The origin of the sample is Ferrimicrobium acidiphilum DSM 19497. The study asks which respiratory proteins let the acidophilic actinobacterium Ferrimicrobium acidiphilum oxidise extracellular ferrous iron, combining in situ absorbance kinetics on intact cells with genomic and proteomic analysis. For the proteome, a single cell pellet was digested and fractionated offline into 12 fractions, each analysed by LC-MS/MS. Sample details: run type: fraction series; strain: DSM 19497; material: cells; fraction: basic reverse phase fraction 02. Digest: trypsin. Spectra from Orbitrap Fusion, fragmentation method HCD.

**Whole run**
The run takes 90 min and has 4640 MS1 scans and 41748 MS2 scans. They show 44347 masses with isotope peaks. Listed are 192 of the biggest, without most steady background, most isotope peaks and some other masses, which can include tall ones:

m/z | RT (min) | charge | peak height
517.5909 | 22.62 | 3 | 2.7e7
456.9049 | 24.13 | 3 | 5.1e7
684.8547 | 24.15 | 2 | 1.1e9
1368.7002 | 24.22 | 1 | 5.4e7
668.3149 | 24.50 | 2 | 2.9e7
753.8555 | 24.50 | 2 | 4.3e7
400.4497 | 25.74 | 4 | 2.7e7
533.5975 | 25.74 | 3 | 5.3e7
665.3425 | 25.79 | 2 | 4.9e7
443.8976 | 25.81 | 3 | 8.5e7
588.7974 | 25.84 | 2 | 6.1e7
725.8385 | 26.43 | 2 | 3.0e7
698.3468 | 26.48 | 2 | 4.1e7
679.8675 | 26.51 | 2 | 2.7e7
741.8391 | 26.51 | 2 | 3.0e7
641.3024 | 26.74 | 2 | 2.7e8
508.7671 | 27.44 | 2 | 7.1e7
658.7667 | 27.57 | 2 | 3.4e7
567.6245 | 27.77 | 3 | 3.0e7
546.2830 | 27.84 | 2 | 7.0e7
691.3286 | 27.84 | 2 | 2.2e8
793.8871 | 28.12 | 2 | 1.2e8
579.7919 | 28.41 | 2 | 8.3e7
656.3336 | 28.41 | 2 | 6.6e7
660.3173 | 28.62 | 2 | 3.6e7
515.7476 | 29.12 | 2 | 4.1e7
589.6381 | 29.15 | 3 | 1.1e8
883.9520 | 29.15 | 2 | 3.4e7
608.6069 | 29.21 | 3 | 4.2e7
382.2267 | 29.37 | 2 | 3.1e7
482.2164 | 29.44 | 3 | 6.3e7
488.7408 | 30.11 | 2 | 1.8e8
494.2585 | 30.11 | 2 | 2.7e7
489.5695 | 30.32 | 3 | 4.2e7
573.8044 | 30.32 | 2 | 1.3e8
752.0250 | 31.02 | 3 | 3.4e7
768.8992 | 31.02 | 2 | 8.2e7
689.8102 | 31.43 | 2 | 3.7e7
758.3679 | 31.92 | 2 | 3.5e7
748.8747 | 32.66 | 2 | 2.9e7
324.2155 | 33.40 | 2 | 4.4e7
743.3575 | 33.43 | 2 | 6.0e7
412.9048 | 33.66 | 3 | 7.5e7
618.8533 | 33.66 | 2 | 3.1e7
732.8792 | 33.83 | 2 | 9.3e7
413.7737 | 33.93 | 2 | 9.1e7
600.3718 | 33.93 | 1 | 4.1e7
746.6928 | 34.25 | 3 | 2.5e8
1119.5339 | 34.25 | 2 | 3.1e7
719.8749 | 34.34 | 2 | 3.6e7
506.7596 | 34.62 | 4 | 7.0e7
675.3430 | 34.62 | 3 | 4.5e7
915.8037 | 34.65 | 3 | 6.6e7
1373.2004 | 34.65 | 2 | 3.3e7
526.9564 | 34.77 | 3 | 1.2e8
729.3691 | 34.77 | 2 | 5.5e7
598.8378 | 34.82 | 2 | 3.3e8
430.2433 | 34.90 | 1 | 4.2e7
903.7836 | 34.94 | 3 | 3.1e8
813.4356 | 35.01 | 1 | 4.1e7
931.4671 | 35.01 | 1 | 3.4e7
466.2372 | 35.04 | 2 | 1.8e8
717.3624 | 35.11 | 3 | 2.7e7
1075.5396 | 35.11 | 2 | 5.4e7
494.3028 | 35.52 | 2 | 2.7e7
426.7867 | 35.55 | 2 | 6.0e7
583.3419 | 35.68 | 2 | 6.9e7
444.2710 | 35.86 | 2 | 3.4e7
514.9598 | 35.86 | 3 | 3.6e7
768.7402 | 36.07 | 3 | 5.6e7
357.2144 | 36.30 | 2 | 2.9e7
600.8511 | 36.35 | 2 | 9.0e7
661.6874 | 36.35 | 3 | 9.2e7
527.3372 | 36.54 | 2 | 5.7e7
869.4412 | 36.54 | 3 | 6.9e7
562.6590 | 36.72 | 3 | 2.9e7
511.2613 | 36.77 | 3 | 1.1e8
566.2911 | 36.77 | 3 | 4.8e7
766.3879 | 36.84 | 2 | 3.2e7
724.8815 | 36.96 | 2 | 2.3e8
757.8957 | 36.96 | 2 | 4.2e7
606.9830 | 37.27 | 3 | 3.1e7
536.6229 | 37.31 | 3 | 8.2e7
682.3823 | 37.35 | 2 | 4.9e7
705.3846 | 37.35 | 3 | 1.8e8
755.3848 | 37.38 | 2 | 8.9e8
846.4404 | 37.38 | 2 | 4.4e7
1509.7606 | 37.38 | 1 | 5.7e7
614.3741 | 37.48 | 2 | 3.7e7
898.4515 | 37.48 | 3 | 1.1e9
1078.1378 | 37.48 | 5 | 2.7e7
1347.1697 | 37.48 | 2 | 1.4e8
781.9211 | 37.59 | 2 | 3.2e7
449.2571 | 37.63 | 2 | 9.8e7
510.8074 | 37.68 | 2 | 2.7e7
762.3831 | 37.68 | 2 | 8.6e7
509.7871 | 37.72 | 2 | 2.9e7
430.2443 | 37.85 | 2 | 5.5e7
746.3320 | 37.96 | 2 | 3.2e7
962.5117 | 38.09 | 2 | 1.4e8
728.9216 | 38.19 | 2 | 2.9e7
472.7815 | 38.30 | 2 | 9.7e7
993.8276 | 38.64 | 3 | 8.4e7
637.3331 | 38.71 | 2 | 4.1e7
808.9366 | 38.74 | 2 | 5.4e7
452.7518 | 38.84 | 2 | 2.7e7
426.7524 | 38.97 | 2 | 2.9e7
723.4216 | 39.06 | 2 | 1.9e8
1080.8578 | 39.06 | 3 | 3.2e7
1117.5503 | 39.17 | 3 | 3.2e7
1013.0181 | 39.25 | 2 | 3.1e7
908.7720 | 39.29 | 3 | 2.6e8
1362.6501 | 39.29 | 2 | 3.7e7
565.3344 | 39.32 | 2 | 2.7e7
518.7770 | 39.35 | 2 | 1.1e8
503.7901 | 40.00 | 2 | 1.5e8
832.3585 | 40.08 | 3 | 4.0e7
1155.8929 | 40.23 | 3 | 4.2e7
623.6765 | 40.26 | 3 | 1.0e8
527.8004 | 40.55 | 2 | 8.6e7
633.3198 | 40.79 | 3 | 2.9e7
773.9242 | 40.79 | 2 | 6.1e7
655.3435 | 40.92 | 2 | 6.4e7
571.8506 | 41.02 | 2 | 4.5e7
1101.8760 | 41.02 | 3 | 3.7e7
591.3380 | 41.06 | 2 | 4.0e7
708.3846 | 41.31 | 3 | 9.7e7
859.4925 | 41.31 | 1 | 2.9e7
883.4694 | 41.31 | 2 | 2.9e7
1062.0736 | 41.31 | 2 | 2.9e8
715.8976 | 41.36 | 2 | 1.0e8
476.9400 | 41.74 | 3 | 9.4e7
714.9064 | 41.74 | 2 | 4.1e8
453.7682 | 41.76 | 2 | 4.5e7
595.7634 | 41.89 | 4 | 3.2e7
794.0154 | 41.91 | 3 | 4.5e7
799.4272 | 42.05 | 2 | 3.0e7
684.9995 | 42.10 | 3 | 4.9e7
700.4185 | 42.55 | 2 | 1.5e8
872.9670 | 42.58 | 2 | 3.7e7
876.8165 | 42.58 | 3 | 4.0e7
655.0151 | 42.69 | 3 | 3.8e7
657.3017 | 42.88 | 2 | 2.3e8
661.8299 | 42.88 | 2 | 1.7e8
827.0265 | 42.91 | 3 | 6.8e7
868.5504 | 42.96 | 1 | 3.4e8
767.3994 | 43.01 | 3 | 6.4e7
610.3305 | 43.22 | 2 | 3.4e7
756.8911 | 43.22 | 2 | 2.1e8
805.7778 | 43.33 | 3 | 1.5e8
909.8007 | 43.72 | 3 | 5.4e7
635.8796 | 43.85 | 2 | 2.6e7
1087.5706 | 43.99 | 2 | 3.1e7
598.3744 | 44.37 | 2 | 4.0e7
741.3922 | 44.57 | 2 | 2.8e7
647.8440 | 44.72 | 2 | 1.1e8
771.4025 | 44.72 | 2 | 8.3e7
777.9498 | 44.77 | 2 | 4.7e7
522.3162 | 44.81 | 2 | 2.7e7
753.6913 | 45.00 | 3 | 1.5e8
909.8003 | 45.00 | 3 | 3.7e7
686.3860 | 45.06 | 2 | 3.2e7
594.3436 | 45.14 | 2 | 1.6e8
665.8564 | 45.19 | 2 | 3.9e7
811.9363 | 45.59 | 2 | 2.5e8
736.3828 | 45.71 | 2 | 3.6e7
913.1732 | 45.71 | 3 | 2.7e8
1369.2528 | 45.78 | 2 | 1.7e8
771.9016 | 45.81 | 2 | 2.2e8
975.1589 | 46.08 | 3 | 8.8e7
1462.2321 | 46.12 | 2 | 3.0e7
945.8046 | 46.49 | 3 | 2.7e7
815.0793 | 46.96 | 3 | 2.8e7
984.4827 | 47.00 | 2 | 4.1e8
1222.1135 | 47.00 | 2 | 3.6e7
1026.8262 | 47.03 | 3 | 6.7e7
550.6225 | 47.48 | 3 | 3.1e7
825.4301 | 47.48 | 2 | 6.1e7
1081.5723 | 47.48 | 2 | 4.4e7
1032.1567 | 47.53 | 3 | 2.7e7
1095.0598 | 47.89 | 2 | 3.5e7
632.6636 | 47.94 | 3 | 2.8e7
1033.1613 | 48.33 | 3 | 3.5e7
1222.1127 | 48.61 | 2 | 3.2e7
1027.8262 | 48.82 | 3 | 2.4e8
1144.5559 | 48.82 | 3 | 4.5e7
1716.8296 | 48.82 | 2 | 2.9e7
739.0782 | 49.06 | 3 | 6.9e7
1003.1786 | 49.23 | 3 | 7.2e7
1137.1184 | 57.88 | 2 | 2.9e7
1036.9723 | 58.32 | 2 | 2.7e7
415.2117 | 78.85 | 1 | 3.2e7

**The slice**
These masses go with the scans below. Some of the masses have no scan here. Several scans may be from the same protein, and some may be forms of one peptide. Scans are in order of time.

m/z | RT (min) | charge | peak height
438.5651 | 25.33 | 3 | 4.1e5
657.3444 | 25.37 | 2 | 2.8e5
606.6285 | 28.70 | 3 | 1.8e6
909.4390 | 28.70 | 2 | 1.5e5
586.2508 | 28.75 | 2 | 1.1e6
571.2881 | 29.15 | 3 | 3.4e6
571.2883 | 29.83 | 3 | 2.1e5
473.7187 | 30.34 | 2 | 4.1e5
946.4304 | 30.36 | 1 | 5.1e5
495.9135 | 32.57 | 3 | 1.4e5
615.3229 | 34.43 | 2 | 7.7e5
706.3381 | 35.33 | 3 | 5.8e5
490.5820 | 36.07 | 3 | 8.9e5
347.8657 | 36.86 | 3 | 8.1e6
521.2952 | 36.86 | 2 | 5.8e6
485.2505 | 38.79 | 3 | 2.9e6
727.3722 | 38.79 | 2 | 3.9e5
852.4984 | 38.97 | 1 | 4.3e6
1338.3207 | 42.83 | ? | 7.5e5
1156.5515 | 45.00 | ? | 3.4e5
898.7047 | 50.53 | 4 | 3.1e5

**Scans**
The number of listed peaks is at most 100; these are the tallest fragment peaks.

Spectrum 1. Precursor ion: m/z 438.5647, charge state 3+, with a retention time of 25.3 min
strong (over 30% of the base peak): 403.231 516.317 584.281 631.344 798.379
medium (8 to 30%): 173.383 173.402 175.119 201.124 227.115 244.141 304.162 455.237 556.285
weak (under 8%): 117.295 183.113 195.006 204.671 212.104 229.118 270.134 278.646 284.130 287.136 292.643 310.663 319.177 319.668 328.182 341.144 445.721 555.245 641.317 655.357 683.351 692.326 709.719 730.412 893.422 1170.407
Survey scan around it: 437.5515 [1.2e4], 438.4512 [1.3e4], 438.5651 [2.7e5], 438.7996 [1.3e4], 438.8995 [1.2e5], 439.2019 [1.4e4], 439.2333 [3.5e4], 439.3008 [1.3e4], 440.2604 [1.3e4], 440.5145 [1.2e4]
Assigned peaks:
* 175.119 = y1
* 304.162 = y2
* 403.231 = y3
* 516.317 = y4
* 631.344 = y5
* 730.412 = y6
* 244.141 = b2
* 455.237 = b4
* 584.281 = b5
* 292.643 = b5^2+
* 683.351 = b6
* 798.379 = b7
* 287.136 = y2-NH3
* 227.115 = b2-NH3
* 284.130 = b5-NH3^2+
* 556.285 = a5
* 655.357 = a6
* 201.124 = internal EV-CO
* 212.104 = internal PN
* 229.118 = internal EV
* 341.144 = internal PNE
* 555.245 = internal PNEVD
Sequence: SRPNEVDIVER
ID confidence: 99%
Lower-ranked matches: n/a
Source protein: Chaperone protein ClpB (clpB, A0A0D8FVV8)

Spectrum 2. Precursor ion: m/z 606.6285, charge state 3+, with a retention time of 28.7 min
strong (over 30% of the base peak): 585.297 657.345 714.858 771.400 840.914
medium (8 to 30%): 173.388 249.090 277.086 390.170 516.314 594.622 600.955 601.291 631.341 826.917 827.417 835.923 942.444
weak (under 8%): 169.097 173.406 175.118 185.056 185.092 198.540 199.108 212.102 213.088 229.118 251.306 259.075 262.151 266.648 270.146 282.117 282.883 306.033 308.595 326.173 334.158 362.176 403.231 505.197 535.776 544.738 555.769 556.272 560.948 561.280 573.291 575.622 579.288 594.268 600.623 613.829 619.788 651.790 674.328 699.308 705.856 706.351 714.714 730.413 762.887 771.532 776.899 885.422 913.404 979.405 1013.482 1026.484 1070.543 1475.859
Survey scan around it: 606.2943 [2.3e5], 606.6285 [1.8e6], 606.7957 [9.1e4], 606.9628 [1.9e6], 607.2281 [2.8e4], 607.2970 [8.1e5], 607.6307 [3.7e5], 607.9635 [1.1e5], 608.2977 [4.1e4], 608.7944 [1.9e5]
Compared with scan 1, this peptide measures about 504.19 Da heavier. Shared peaks include that scan's y1, y3, y4, y5 and y6. Moved by the same mass, divided by the ion's charge: that scan's b5^2+ to 544.738 (b9^2+ here).
Assigned peaks:
* 175.118 = y1
* 403.231 = y3
* 516.314 = y4
* 631.341 = y5
* 730.413 = y6
* 1070.543 = y9
* 535.776 = y9^2+
* 613.829 = y10^2+
* 657.345 = y11^2+
* 714.858 = y12^2+
* 771.400 = y13^2+
* 835.923 = y14^2+
* 277.086 = b2
* 390.170 = b3
* 505.197 = b4
* 544.738 = b9^2+
* 594.268 = b10^2+
* 651.790 = b11^2+
* 705.856 = y12-H2O^2+
* 706.351 = y12-NH3^2+
* 762.887 = y13-NH3^2+
* 826.917 = y14-H2O^2+
* 213.088 = b2-CH4SO
* 259.075 = b2-H2O
* 326.173 = b3-CH4SO
* 249.090 = a2
* 362.176 = a3
* 585.297 = p-CH4SO^3+
* 600.623 = p-H2O^3+
* 600.955 = p-NH3^3+
* 212.102 = internal PN
* 229.118 = internal ID
* 601.291 = p-NH3^3+ M+1
* 827.417 = y14-H2O^2+ M+1
Sequence: M[Oxidation]EIDSRPNEVDIVER
ID confidence: 99%
Lower-ranked matches: n/a
Source protein: Chaperone protein ClpB (clpB, A0A0D8FVV8)
Another precursor seems to contribute: TPAGPNPWESR/2 at m/z 606.29, with b2 199.108, y2 262.151, b3 270.146, y5 674.328, y7 885.422, y8 942.444, y9 1013.482

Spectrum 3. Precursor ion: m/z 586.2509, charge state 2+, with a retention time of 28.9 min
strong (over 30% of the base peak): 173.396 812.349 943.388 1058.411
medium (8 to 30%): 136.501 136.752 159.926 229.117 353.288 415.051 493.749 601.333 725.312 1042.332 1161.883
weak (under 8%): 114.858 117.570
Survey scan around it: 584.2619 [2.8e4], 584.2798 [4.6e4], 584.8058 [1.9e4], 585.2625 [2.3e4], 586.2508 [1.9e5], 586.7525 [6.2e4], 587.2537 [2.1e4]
Assigned peaks:
* 725.312 = y5
* 812.349 = y6
* 943.388 = y7
* 1058.411 = y8
* 229.117 = b2
Sequence: IDMSEYQ[Deamidated]ER
ID confidence: 95%
Lower-ranked matches: n/a
Source protein: Chaperone protein ClpB (clpB, A0A0D8FVV8)

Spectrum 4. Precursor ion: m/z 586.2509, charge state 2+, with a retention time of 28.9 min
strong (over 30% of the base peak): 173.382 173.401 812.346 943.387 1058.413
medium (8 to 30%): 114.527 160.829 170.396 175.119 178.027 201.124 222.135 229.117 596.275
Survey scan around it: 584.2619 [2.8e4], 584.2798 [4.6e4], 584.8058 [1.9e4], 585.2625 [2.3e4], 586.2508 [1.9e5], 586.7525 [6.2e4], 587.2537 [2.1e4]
The same precursor as scan 3 and at about the same time. The peaks in common include scan 3's b2, y6, y7 and y8.
Assigned peaks:
* 175.119 = y1
* 596.275 = y4
* 812.346 = y6
* 943.387 = y7
* 1058.413 = y8
* 229.117 = b2
* 201.124 = a2
Sequence: IDMSEYQ[Deamidated]ER
ID confidence: 95%
Lower-ranked matches: n/a
Source protein: Chaperone protein ClpB (clpB, A0A0D8FVV8)

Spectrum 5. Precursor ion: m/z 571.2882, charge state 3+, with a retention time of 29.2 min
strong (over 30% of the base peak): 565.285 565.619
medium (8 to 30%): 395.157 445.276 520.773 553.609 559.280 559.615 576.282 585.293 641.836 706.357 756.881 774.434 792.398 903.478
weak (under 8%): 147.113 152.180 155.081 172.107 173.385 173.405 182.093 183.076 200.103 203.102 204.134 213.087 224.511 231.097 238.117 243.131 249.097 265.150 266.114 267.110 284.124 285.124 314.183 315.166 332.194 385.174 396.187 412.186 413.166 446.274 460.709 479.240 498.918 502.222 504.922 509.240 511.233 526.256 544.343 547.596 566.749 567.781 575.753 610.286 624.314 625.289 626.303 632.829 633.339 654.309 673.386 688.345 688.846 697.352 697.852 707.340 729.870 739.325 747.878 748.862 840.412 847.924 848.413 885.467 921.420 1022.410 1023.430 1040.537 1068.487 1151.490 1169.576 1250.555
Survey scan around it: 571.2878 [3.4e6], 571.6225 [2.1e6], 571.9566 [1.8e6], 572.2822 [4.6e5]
Assigned peaks:
* 147.113 = y1
* 204.134 = y2
* 332.194 = y3
* 445.276 = y4
* 544.343 = y5
* 673.386 = y6
* 774.434 = y7
* 903.478 = y8
* 1040.537 = y9
* 520.773 = y9^2+
* 1169.576 = y10
* 585.293 = y10^2+
* 641.836 = y11^2+
* 706.357 = y12^2+
* 756.881 = y13^2+
* 504.922 = y13^3+
* 792.398 = y14^2+
* 200.103 = b2
* 314.183 = y3-H2O
* 315.166 = y3-NH3
* 885.467 = y8-H2O
* 576.282 = y10-H2O^2+
* 632.829 = y11-H2O^2+
* 697.352 = y12-H2O^2+
* 747.878 = y13-H2O^2+
* 182.093 = b2-H2O
* 183.076 = b2-NH3
* 284.124 = b3-NH3
* 412.186 = b4-H2O
* 413.166 = b4-NH3
* 654.309 = b6-H2O
* 396.187 = b7-H2O^2+
* 460.709 = b8-H2O^2+
* 511.233 = b9-H2O^2+
* 1151.490 = b10-NH3
* 575.753 = b10-H2O^2+
* 1250.555 = b11-NH3
* 625.289 = b11-H2O^2+
* 172.107 = a2
* 565.285 = p-H2O^3+
* 203.102 = internal TQ[Deamidated]-CO
* 213.087 = internal TQ[Deamidated]-H2O
* 231.097 = internal TQ[Deamidated]
* 249.097 = internal EH-H2O
* 267.110 = internal EH
* 565.619 = p-H2O^3+ M+1
* 697.852 = y12-H2O^2+ M+1
Sequence: QATQ[Deamidated]IEHETEVLQGK
ID confidence: 99%
Lower-ranked matches: n/a
Source protein: Putative zinc ribbon domain protein (FEAC_15470, A0A0D8FU14)

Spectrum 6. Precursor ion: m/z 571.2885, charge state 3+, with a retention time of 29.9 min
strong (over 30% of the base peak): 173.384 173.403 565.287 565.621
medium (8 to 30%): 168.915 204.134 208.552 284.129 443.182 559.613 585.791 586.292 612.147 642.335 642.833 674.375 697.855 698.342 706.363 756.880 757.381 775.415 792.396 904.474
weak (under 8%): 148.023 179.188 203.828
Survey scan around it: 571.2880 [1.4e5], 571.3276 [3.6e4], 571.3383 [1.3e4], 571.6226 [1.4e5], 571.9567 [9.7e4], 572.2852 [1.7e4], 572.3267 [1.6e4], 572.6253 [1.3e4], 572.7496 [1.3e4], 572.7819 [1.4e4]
The same precursor as scan 5. A modification may sit on another residue here, which would move the fragments between the two sites. Recurring here: that scan's y2, y12^2+, y13^2+ and y14^2+.
Assigned peaks:
* 204.134 = y2
* 674.375 = y6
* 775.415 = y7
* 904.474 = y8
* 585.791 = y10^2+
* 642.335 = y11^2+
* 706.363 = y12^2+
* 756.880 = y13^2+
* 792.396 = y14^2+
* 697.855 = y12-NH3^2+
* 284.129 = b3-NH3
* 565.287 = p-H2O^3+
* 565.621 = p-NH3^3+
* 586.292 = y10^2+ M+1
* 642.833 = y11^2+ M+1
* 757.381 = y13^2+ M+1
Sequence: QATQIEHETEVLQ[Deamidated]GK
ID confidence: 95%
Lower-ranked matches: n/a
Source protein: Putative zinc ribbon domain protein (FEAC_15470, A0A0D8FU14)

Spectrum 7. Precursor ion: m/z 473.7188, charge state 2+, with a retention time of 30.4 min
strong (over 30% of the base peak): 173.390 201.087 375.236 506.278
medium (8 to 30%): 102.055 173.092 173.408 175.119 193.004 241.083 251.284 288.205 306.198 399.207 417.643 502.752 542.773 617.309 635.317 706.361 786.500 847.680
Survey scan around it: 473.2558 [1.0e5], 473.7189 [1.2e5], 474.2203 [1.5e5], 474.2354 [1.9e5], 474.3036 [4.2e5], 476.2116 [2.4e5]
Assigned peaks:
* 175.119 = y1
* 288.205 = y2
* 375.236 = y3
* 506.278 = y4
* 635.317 = y5
* 706.361 = y6
* 241.083 = b2
* 617.309 = y5-H2O
* 173.092 = internal EA-CO
* 201.087 = internal EA
* 102.055 = E immonium
Sequence: [Gln->pyro-Glu]-QEAEMSLR
ID confidence: 99%
Lower-ranked matches: n/a
Source protein: Putative oxidoreductase YdbC (ydbC1, A0A0D8FVS5)

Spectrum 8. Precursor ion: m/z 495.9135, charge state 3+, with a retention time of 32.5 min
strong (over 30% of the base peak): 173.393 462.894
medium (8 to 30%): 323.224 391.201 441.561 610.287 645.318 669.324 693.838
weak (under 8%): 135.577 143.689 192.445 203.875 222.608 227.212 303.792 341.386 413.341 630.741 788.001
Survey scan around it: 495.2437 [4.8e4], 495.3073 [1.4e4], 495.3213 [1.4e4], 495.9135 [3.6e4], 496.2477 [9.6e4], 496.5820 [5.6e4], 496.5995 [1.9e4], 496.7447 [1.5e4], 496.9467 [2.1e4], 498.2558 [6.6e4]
Assigned peaks:
* 391.201 = y3
* 645.318 = y11^2+
* 693.838 = y12^2+
* 462.894 = y12^3+
Sequence: VPAMDLAM[Oxidation]HLPM[Oxidation]K
ID confidence: 55%
Lower-ranked matches: VPAM[Oxidation]DLAMHLPM[Oxidation]K (prob. 30%)
Source protein: Probable membrane transporter protein (FEAC_19270, A0A0D8FVP8)

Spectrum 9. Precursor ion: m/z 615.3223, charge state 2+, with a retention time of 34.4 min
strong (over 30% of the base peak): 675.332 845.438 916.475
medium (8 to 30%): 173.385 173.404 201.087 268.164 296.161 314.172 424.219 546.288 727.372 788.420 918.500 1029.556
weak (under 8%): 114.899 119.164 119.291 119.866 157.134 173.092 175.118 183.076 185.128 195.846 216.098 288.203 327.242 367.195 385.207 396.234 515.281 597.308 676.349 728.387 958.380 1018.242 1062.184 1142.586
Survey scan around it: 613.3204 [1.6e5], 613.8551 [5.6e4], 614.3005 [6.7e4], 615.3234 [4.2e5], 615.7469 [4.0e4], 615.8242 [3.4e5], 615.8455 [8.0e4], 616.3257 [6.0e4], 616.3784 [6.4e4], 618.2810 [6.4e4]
Assigned peaks:
* 175.118 = y1
* 288.203 = y2
* 546.288 = y4
* 675.332 = y5
* 788.420 = y6
* 845.438 = y7
* 916.475 = y8
* 1029.556 = y9
* 515.281 = y9^2+
* 201.087 = b2
* 314.172 = b3
* 385.207 = b4
* 183.076 = b2-H2O
* 296.161 = b3-H2O
* 367.195 = b4-H2O
* 424.219 = b5-H2O
* 173.092 = a2
* 157.134 = internal AI-CO
* 185.128 = internal AI
Sequence: Q[Deamidated]AIAGLEEQ[Deamidated]IR
ID confidence: 99%
Lower-ranked matches: n/a
Source protein: Putative zinc ribbon domain protein (FEAC_15470, A0A0D8FU14)

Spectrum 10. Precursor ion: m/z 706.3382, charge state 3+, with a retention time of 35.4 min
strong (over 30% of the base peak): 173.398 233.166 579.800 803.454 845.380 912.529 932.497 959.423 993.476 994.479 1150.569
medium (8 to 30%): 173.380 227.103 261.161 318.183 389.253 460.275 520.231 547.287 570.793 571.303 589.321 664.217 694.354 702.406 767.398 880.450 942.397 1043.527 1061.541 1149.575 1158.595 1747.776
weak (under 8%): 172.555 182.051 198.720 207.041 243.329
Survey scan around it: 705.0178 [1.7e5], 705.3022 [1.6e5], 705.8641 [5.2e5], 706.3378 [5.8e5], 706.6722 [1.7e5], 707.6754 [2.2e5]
Assigned peaks:
* 460.275 = y4
* 589.321 = y5
* 702.406 = y6
* 803.454 = y7
* 932.497 = y8
* 1061.541 = y9
* 1158.595 = y10
* 579.800 = y10^2+
* 845.380 = b8
* 959.423 = b9
* 1043.527 = y9-H2O
* 570.793 = y10-H2O^2+
* 942.397 = b9-NH3
* 520.231 = b10-NH3^2+
* 227.103 = internal PE
Sequence: GDNRVTSDNPEETLQ[Deamidated]ALEK
ID confidence: 90%
Lower-ranked matches: n/a
Source protein: Chaperone protein ClpB (clpB, A0A0D8FVV8)

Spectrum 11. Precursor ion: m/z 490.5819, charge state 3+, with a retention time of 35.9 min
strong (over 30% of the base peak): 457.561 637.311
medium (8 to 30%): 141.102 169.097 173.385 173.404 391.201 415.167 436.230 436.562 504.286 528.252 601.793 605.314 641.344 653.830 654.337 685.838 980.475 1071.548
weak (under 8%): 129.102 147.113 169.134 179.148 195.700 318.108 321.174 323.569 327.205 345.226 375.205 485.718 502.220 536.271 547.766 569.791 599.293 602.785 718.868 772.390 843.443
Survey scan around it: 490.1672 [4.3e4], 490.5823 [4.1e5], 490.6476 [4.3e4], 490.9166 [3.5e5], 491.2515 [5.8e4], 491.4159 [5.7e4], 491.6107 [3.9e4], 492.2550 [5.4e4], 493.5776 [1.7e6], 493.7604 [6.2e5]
Assigned peaks:
* 147.113 = y1
* 391.201 = y3
* 504.286 = y4
* 641.344 = y5
* 321.174 = y5^2+
* 772.390 = y6
* 1071.548 = y9
* 536.271 = y9^2+
* 601.793 = y10^2+
* 637.311 = y11^2+
* 685.838 = y12^2+
* 457.561 = y12^3+
* 129.102 = y1-H2O
* 327.205 = y3-CH4SO
* 569.791 = y10-CH4SO^2+
* 605.314 = y11-CH4SO^2+
* 169.134 = a2
* 415.167 = internal PAMD
* 528.252 = internal PAMDL
Sequence: VPAMDLAMHLPM[Oxidation]K
ID confidence: 99%
Lower-ranked matches: n/a
Source protein: Probable membrane transporter protein (FEAC_19270, A0A0D8FVP8)

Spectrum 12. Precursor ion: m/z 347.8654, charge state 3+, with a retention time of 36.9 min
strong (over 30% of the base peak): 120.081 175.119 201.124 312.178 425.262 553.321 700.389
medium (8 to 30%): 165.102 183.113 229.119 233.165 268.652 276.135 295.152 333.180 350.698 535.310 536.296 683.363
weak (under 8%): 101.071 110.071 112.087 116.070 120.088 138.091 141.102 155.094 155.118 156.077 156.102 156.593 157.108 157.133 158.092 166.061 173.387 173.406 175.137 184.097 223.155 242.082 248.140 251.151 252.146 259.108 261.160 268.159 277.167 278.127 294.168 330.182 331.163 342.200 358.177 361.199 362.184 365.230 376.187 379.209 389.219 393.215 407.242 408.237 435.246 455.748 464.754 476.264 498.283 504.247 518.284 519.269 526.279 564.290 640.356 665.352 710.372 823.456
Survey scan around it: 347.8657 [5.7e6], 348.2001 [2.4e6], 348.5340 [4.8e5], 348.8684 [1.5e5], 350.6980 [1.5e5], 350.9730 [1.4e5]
Assigned peaks:
* 175.119 = y1
* 312.178 = y2
* 156.593 = y2^2+
* 425.262 = y3
* 553.321 = y4
* 277.167 = y4^2+
* 700.389 = y5
* 350.698 = y5^2+
* 407.242 = y6^2+
* 464.754 = y7^2+
* 229.119 = b2
* 342.200 = b3
* 157.108 = y1-H2O
* 158.092 = y1-NH3
* 294.168 = y2-H2O
* 295.152 = y2-NH3
* 408.237 = y3-NH3
* 535.310 = y4-H2O
* 536.296 = y4-NH3
* 268.652 = y4-NH3^2+
* 683.363 = y5-NH3
* 455.748 = y7-H2O^2+
* 201.124 = a2
* 223.155 = internal LH-CO
* 233.165 = internal LF-CO
* 248.140 = internal FQ-CO
* 251.151 = internal LH
* 261.160 = internal LF
* 276.135 = internal FQ
* 376.187 = internal DLF
* 379.209 = internal QLH
* 389.219 = internal LFQ
* 504.247 = internal DLFQ
* 526.279 = internal FQLH
* 101.071 = Q immonium
* 110.071 = H immonium
* 112.087 = R-NH3 immonium
* 120.081 = F immonium
Sequence: LDLFQLHR
ID confidence: 99%
Lower-ranked matches: n/a
Source protein: Putative oxidoreductase YdbC (ydbC1, A0A0D8FVS5)

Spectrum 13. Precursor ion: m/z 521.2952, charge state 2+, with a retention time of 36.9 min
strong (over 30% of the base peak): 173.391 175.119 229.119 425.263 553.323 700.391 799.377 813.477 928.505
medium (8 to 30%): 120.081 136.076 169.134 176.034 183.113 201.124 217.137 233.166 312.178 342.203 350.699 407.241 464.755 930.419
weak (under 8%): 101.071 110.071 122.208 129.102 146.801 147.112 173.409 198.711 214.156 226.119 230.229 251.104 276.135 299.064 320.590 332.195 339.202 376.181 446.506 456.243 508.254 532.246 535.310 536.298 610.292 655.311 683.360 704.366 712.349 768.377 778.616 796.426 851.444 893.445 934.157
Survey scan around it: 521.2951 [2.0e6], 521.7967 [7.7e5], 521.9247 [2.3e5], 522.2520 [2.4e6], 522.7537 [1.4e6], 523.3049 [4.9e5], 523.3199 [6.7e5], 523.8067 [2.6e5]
The same neutral mass as scan 12, in a different charge state and at about the same time. Shared peaks include scan 12's y1, y2, y3, y4, y5, y5^2+, y6^2+ and y7^2+.
Assigned peaks:
* 175.119 = y1
* 312.178 = y2
* 425.263 = y3
* 553.323 = y4
* 700.391 = y5
* 350.699 = y5^2+
* 813.477 = y6
* 407.241 = y6^2+
* 928.505 = y7
* 464.755 = y7^2+
* 229.119 = b2
* 342.203 = b3
* 535.310 = y4-H2O
* 536.298 = y4-NH3
* 683.360 = y5-NH3
* 456.243 = y7-NH3^2+
* 201.124 = a2
* 276.135 = internal FQ
* 101.071 = Q immonium
* 110.071 = H immonium
* 120.081 = F immonium
Sequence: LDLFQLHR
ID confidence: 99%
Lower-ranked matches: n/a
Source protein: Putative oxidoreductase YdbC (ydbC1, A0A0D8FVS5)

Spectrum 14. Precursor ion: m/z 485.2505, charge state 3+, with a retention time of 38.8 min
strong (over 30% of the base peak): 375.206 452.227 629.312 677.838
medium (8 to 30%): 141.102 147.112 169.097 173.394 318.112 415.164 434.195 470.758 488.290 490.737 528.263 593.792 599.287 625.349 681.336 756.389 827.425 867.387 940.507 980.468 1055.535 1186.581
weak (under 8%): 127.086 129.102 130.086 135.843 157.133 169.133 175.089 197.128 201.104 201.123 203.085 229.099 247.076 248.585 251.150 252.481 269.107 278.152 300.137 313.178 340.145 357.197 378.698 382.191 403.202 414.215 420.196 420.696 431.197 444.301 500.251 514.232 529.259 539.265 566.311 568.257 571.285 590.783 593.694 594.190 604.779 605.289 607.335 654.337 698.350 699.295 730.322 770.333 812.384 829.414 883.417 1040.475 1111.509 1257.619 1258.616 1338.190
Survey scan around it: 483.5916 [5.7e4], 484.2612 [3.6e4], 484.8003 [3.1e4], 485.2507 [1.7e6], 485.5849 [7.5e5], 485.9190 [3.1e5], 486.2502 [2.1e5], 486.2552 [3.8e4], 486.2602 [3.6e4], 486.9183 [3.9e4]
Compared with scan 11, the neutral mass is about 15.99 Da lighter. Recurring here: that scan's y1. Moved by the same mass, divided by the ion's charge: scan 11's y3 to 375.206, y4 to 488.290, y5 to 625.349, y5^2+ to 313.178, y6 to 756.389.
Assigned peaks:
* 147.112 = y1
* 278.152 = y2
* 375.206 = y3
* 488.290 = y4
* 625.349 = y5
* 313.178 = y5^2+
* 756.389 = y6
* 378.698 = y6^2+
* 827.425 = y7
* 414.215 = y7^2+
* 940.507 = y8
* 470.758 = y8^2+
* 1055.535 = y9
* 1186.581 = y10
* 593.792 = y10^2+
* 1257.619 = y11
* 629.312 = y11^2+
* 677.838 = y12^2+
* 452.227 = y12^3+
* 197.128 = b2
* 514.232 = b5
* 698.350 = b7
* 129.102 = y1-H2O
* 130.086 = y1-NH3
* 357.197 = y3-H2O
* 169.133 = a2
* 141.102 = internal PA-CO
* 169.097 = internal PA
* 175.089 = internal AM-CO
* 201.104 = internal PM-CO
* 203.085 = internal AM
* 229.099 = internal PM
* 247.076 = internal MD
* 251.150 = internal HL
* 269.107 = internal MH
* 300.137 = internal PAM
* 318.112 = internal AMD
* 340.145 = internal AMH
* 382.191 = internal MHL
* 415.164 = internal PAMD
* 431.197 = internal AMDL
* 599.287 = internal PAMDLA
* 1258.616 = y11 M+1
Sequence: VPAMDLAMHLPMK
ID confidence: 99%
Lower-ranked matches: n/a
Source protein: Probable membrane transporter protein (FEAC_19270, A0A0D8FVP8)

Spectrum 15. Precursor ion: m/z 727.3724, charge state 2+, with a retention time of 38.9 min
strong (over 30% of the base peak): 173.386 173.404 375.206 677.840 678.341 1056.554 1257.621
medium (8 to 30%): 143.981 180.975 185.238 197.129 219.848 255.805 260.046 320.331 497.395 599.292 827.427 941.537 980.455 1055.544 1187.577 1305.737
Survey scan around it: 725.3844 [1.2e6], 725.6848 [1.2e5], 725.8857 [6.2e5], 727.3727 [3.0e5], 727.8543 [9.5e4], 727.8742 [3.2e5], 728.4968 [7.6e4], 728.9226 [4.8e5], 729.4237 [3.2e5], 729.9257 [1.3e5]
Same neutral mass as scan 14, at another charge and at about the same time. The peaks in common include that scan's b2, y3, y7, y9, y11 and y12^2+.
Assigned peaks:
* 375.206 = y3
* 827.427 = y7
* 1055.544 = y9
* 1257.621 = y11
* 677.840 = y12^2+
* 197.129 = b2
* 678.341 = y12^2+ M+1
* 1056.554 = y9 M+1
Sequence: VPAMDLAMHLPMK
ID confidence: 90%
Lower-ranked matches: n/a
Source protein: Probable membrane transporter protein (FEAC_19270, A0A0D8FVP8)

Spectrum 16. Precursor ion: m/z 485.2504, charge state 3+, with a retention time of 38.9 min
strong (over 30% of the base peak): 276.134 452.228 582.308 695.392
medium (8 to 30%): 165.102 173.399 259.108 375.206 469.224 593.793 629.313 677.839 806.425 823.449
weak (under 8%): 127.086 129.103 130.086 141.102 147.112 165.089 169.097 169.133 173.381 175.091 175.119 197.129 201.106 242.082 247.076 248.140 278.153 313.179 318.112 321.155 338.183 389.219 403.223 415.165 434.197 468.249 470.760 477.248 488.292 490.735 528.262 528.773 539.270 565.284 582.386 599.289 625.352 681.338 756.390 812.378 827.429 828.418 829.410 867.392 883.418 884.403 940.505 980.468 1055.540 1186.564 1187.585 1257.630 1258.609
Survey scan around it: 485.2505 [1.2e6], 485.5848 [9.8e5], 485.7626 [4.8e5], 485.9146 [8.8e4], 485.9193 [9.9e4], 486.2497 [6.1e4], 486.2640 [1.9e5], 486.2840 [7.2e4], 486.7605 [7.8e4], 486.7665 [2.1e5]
The same precursor as scan 14 and at about the same time. Recurring here: scan 14's y8, y8^2+, y9, y10^2+, y11, y11^2+, y12^2+ and y12^3+.
Assigned peaks:
* 147.112 = y1
* 278.153 = y2
* 375.206 = y3
* 488.292 = y4
* 625.352 = y5
* 313.179 = y5^2+
* 756.390 = y6
* 827.429 = y7
* 940.505 = y8
* 470.760 = y8^2+
* 1055.540 = y9
* 593.793 = y10^2+
* 1257.630 = y11
* 629.313 = y11^2+
* 677.839 = y12^2+
* 452.228 = y12^3+
* 197.129 = b2
* 129.103 = y1-H2O
* 130.086 = y1-NH3
* 169.133 = a2
* 318.112 = internal AMD
* 415.165 = internal PAMD
* 599.289 = internal PAMDLA
Sequence: VPAMDLAMHLPMK
ID confidence: 99%
Lower-ranked matches: n/a
Source protein: Probable membrane transporter protein (FEAC_19270, A0A0D8FVP8)

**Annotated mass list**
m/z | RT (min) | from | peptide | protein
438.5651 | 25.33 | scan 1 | SRPNEVDIVER | clpB
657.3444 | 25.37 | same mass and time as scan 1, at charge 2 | SRPNEVDIVER | clpB
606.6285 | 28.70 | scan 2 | M[Oxidation]EIDSRPNEVDIVER | clpB
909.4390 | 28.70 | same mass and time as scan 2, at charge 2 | M[Oxidation]EIDSRPNEVDIVER | clpB
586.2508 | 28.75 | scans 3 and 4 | IDMSEYQ[Deamidated]ER | clpB
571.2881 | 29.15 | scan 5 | QATQ[Deamidated]IEHETEVLQGK | Putative zinc ribbon domain protein (A0A0D8FU14)
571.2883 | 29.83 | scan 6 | QATQIEHETEVLQ[Deamidated]GK | Putative zinc ribbon domain protein (A0A0D8FU14)
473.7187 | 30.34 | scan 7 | [Gln->pyro-Glu]-QEAEMSLR | ydbC1
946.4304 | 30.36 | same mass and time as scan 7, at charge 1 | [Gln->pyro-Glu]-QEAEMSLR | ydbC1
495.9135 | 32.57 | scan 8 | VPAMDLAM[Oxidation]HLPM[Oxidation]K (site uncertain) | Probable membrane transporter protein (A0A0D8FVP8)
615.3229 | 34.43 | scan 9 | Q[Deamidated]AIAGLEEQ[Deamidated]IR | Putative zinc ribbon domain protein (A0A0D8FU14)
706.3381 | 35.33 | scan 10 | GDNRVTSDNPEETLQ[Deamidated]ALEK | clpB
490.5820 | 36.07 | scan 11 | VPAMDLAMHLPM[Oxidation]K | Probable membrane transporter protein (A0A0D8FVP8)
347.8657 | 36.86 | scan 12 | LDLFQLHR | ydbC1
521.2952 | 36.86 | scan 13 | LDLFQLHR | ydbC1
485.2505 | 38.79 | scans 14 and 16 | VPAMDLAMHLPMK | Probable membrane transporter protein (A0A0D8FVP8)
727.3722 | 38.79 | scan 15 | VPAMDLAMHLPMK | Probable membrane transporter protein (A0A0D8FVP8)
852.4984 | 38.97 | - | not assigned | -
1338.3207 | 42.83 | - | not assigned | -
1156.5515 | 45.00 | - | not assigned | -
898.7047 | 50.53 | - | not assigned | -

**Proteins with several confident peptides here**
- Scans 1, 2, 3, 4 and 10: 4 peptides of Chaperone protein ClpB (clpB, A0A0D8FVV8). These scans cover residues 133-151, 391-405 and 623-631 of its 826 residues.
- Scans 5, 6 and 9: 2 peptides of Putative zinc ribbon domain protein (FEAC_15470, A0A0D8FU14). These scans cover residues 35-45 and 86-100 of its 236 residues.
- Scans 7, 12 and 13: 2 peptides of Putative oxidoreductase YdbC (ydbC1, A0A0D8FVS5). These scans cover residues 110-117 and 124-131 of its 284 residues.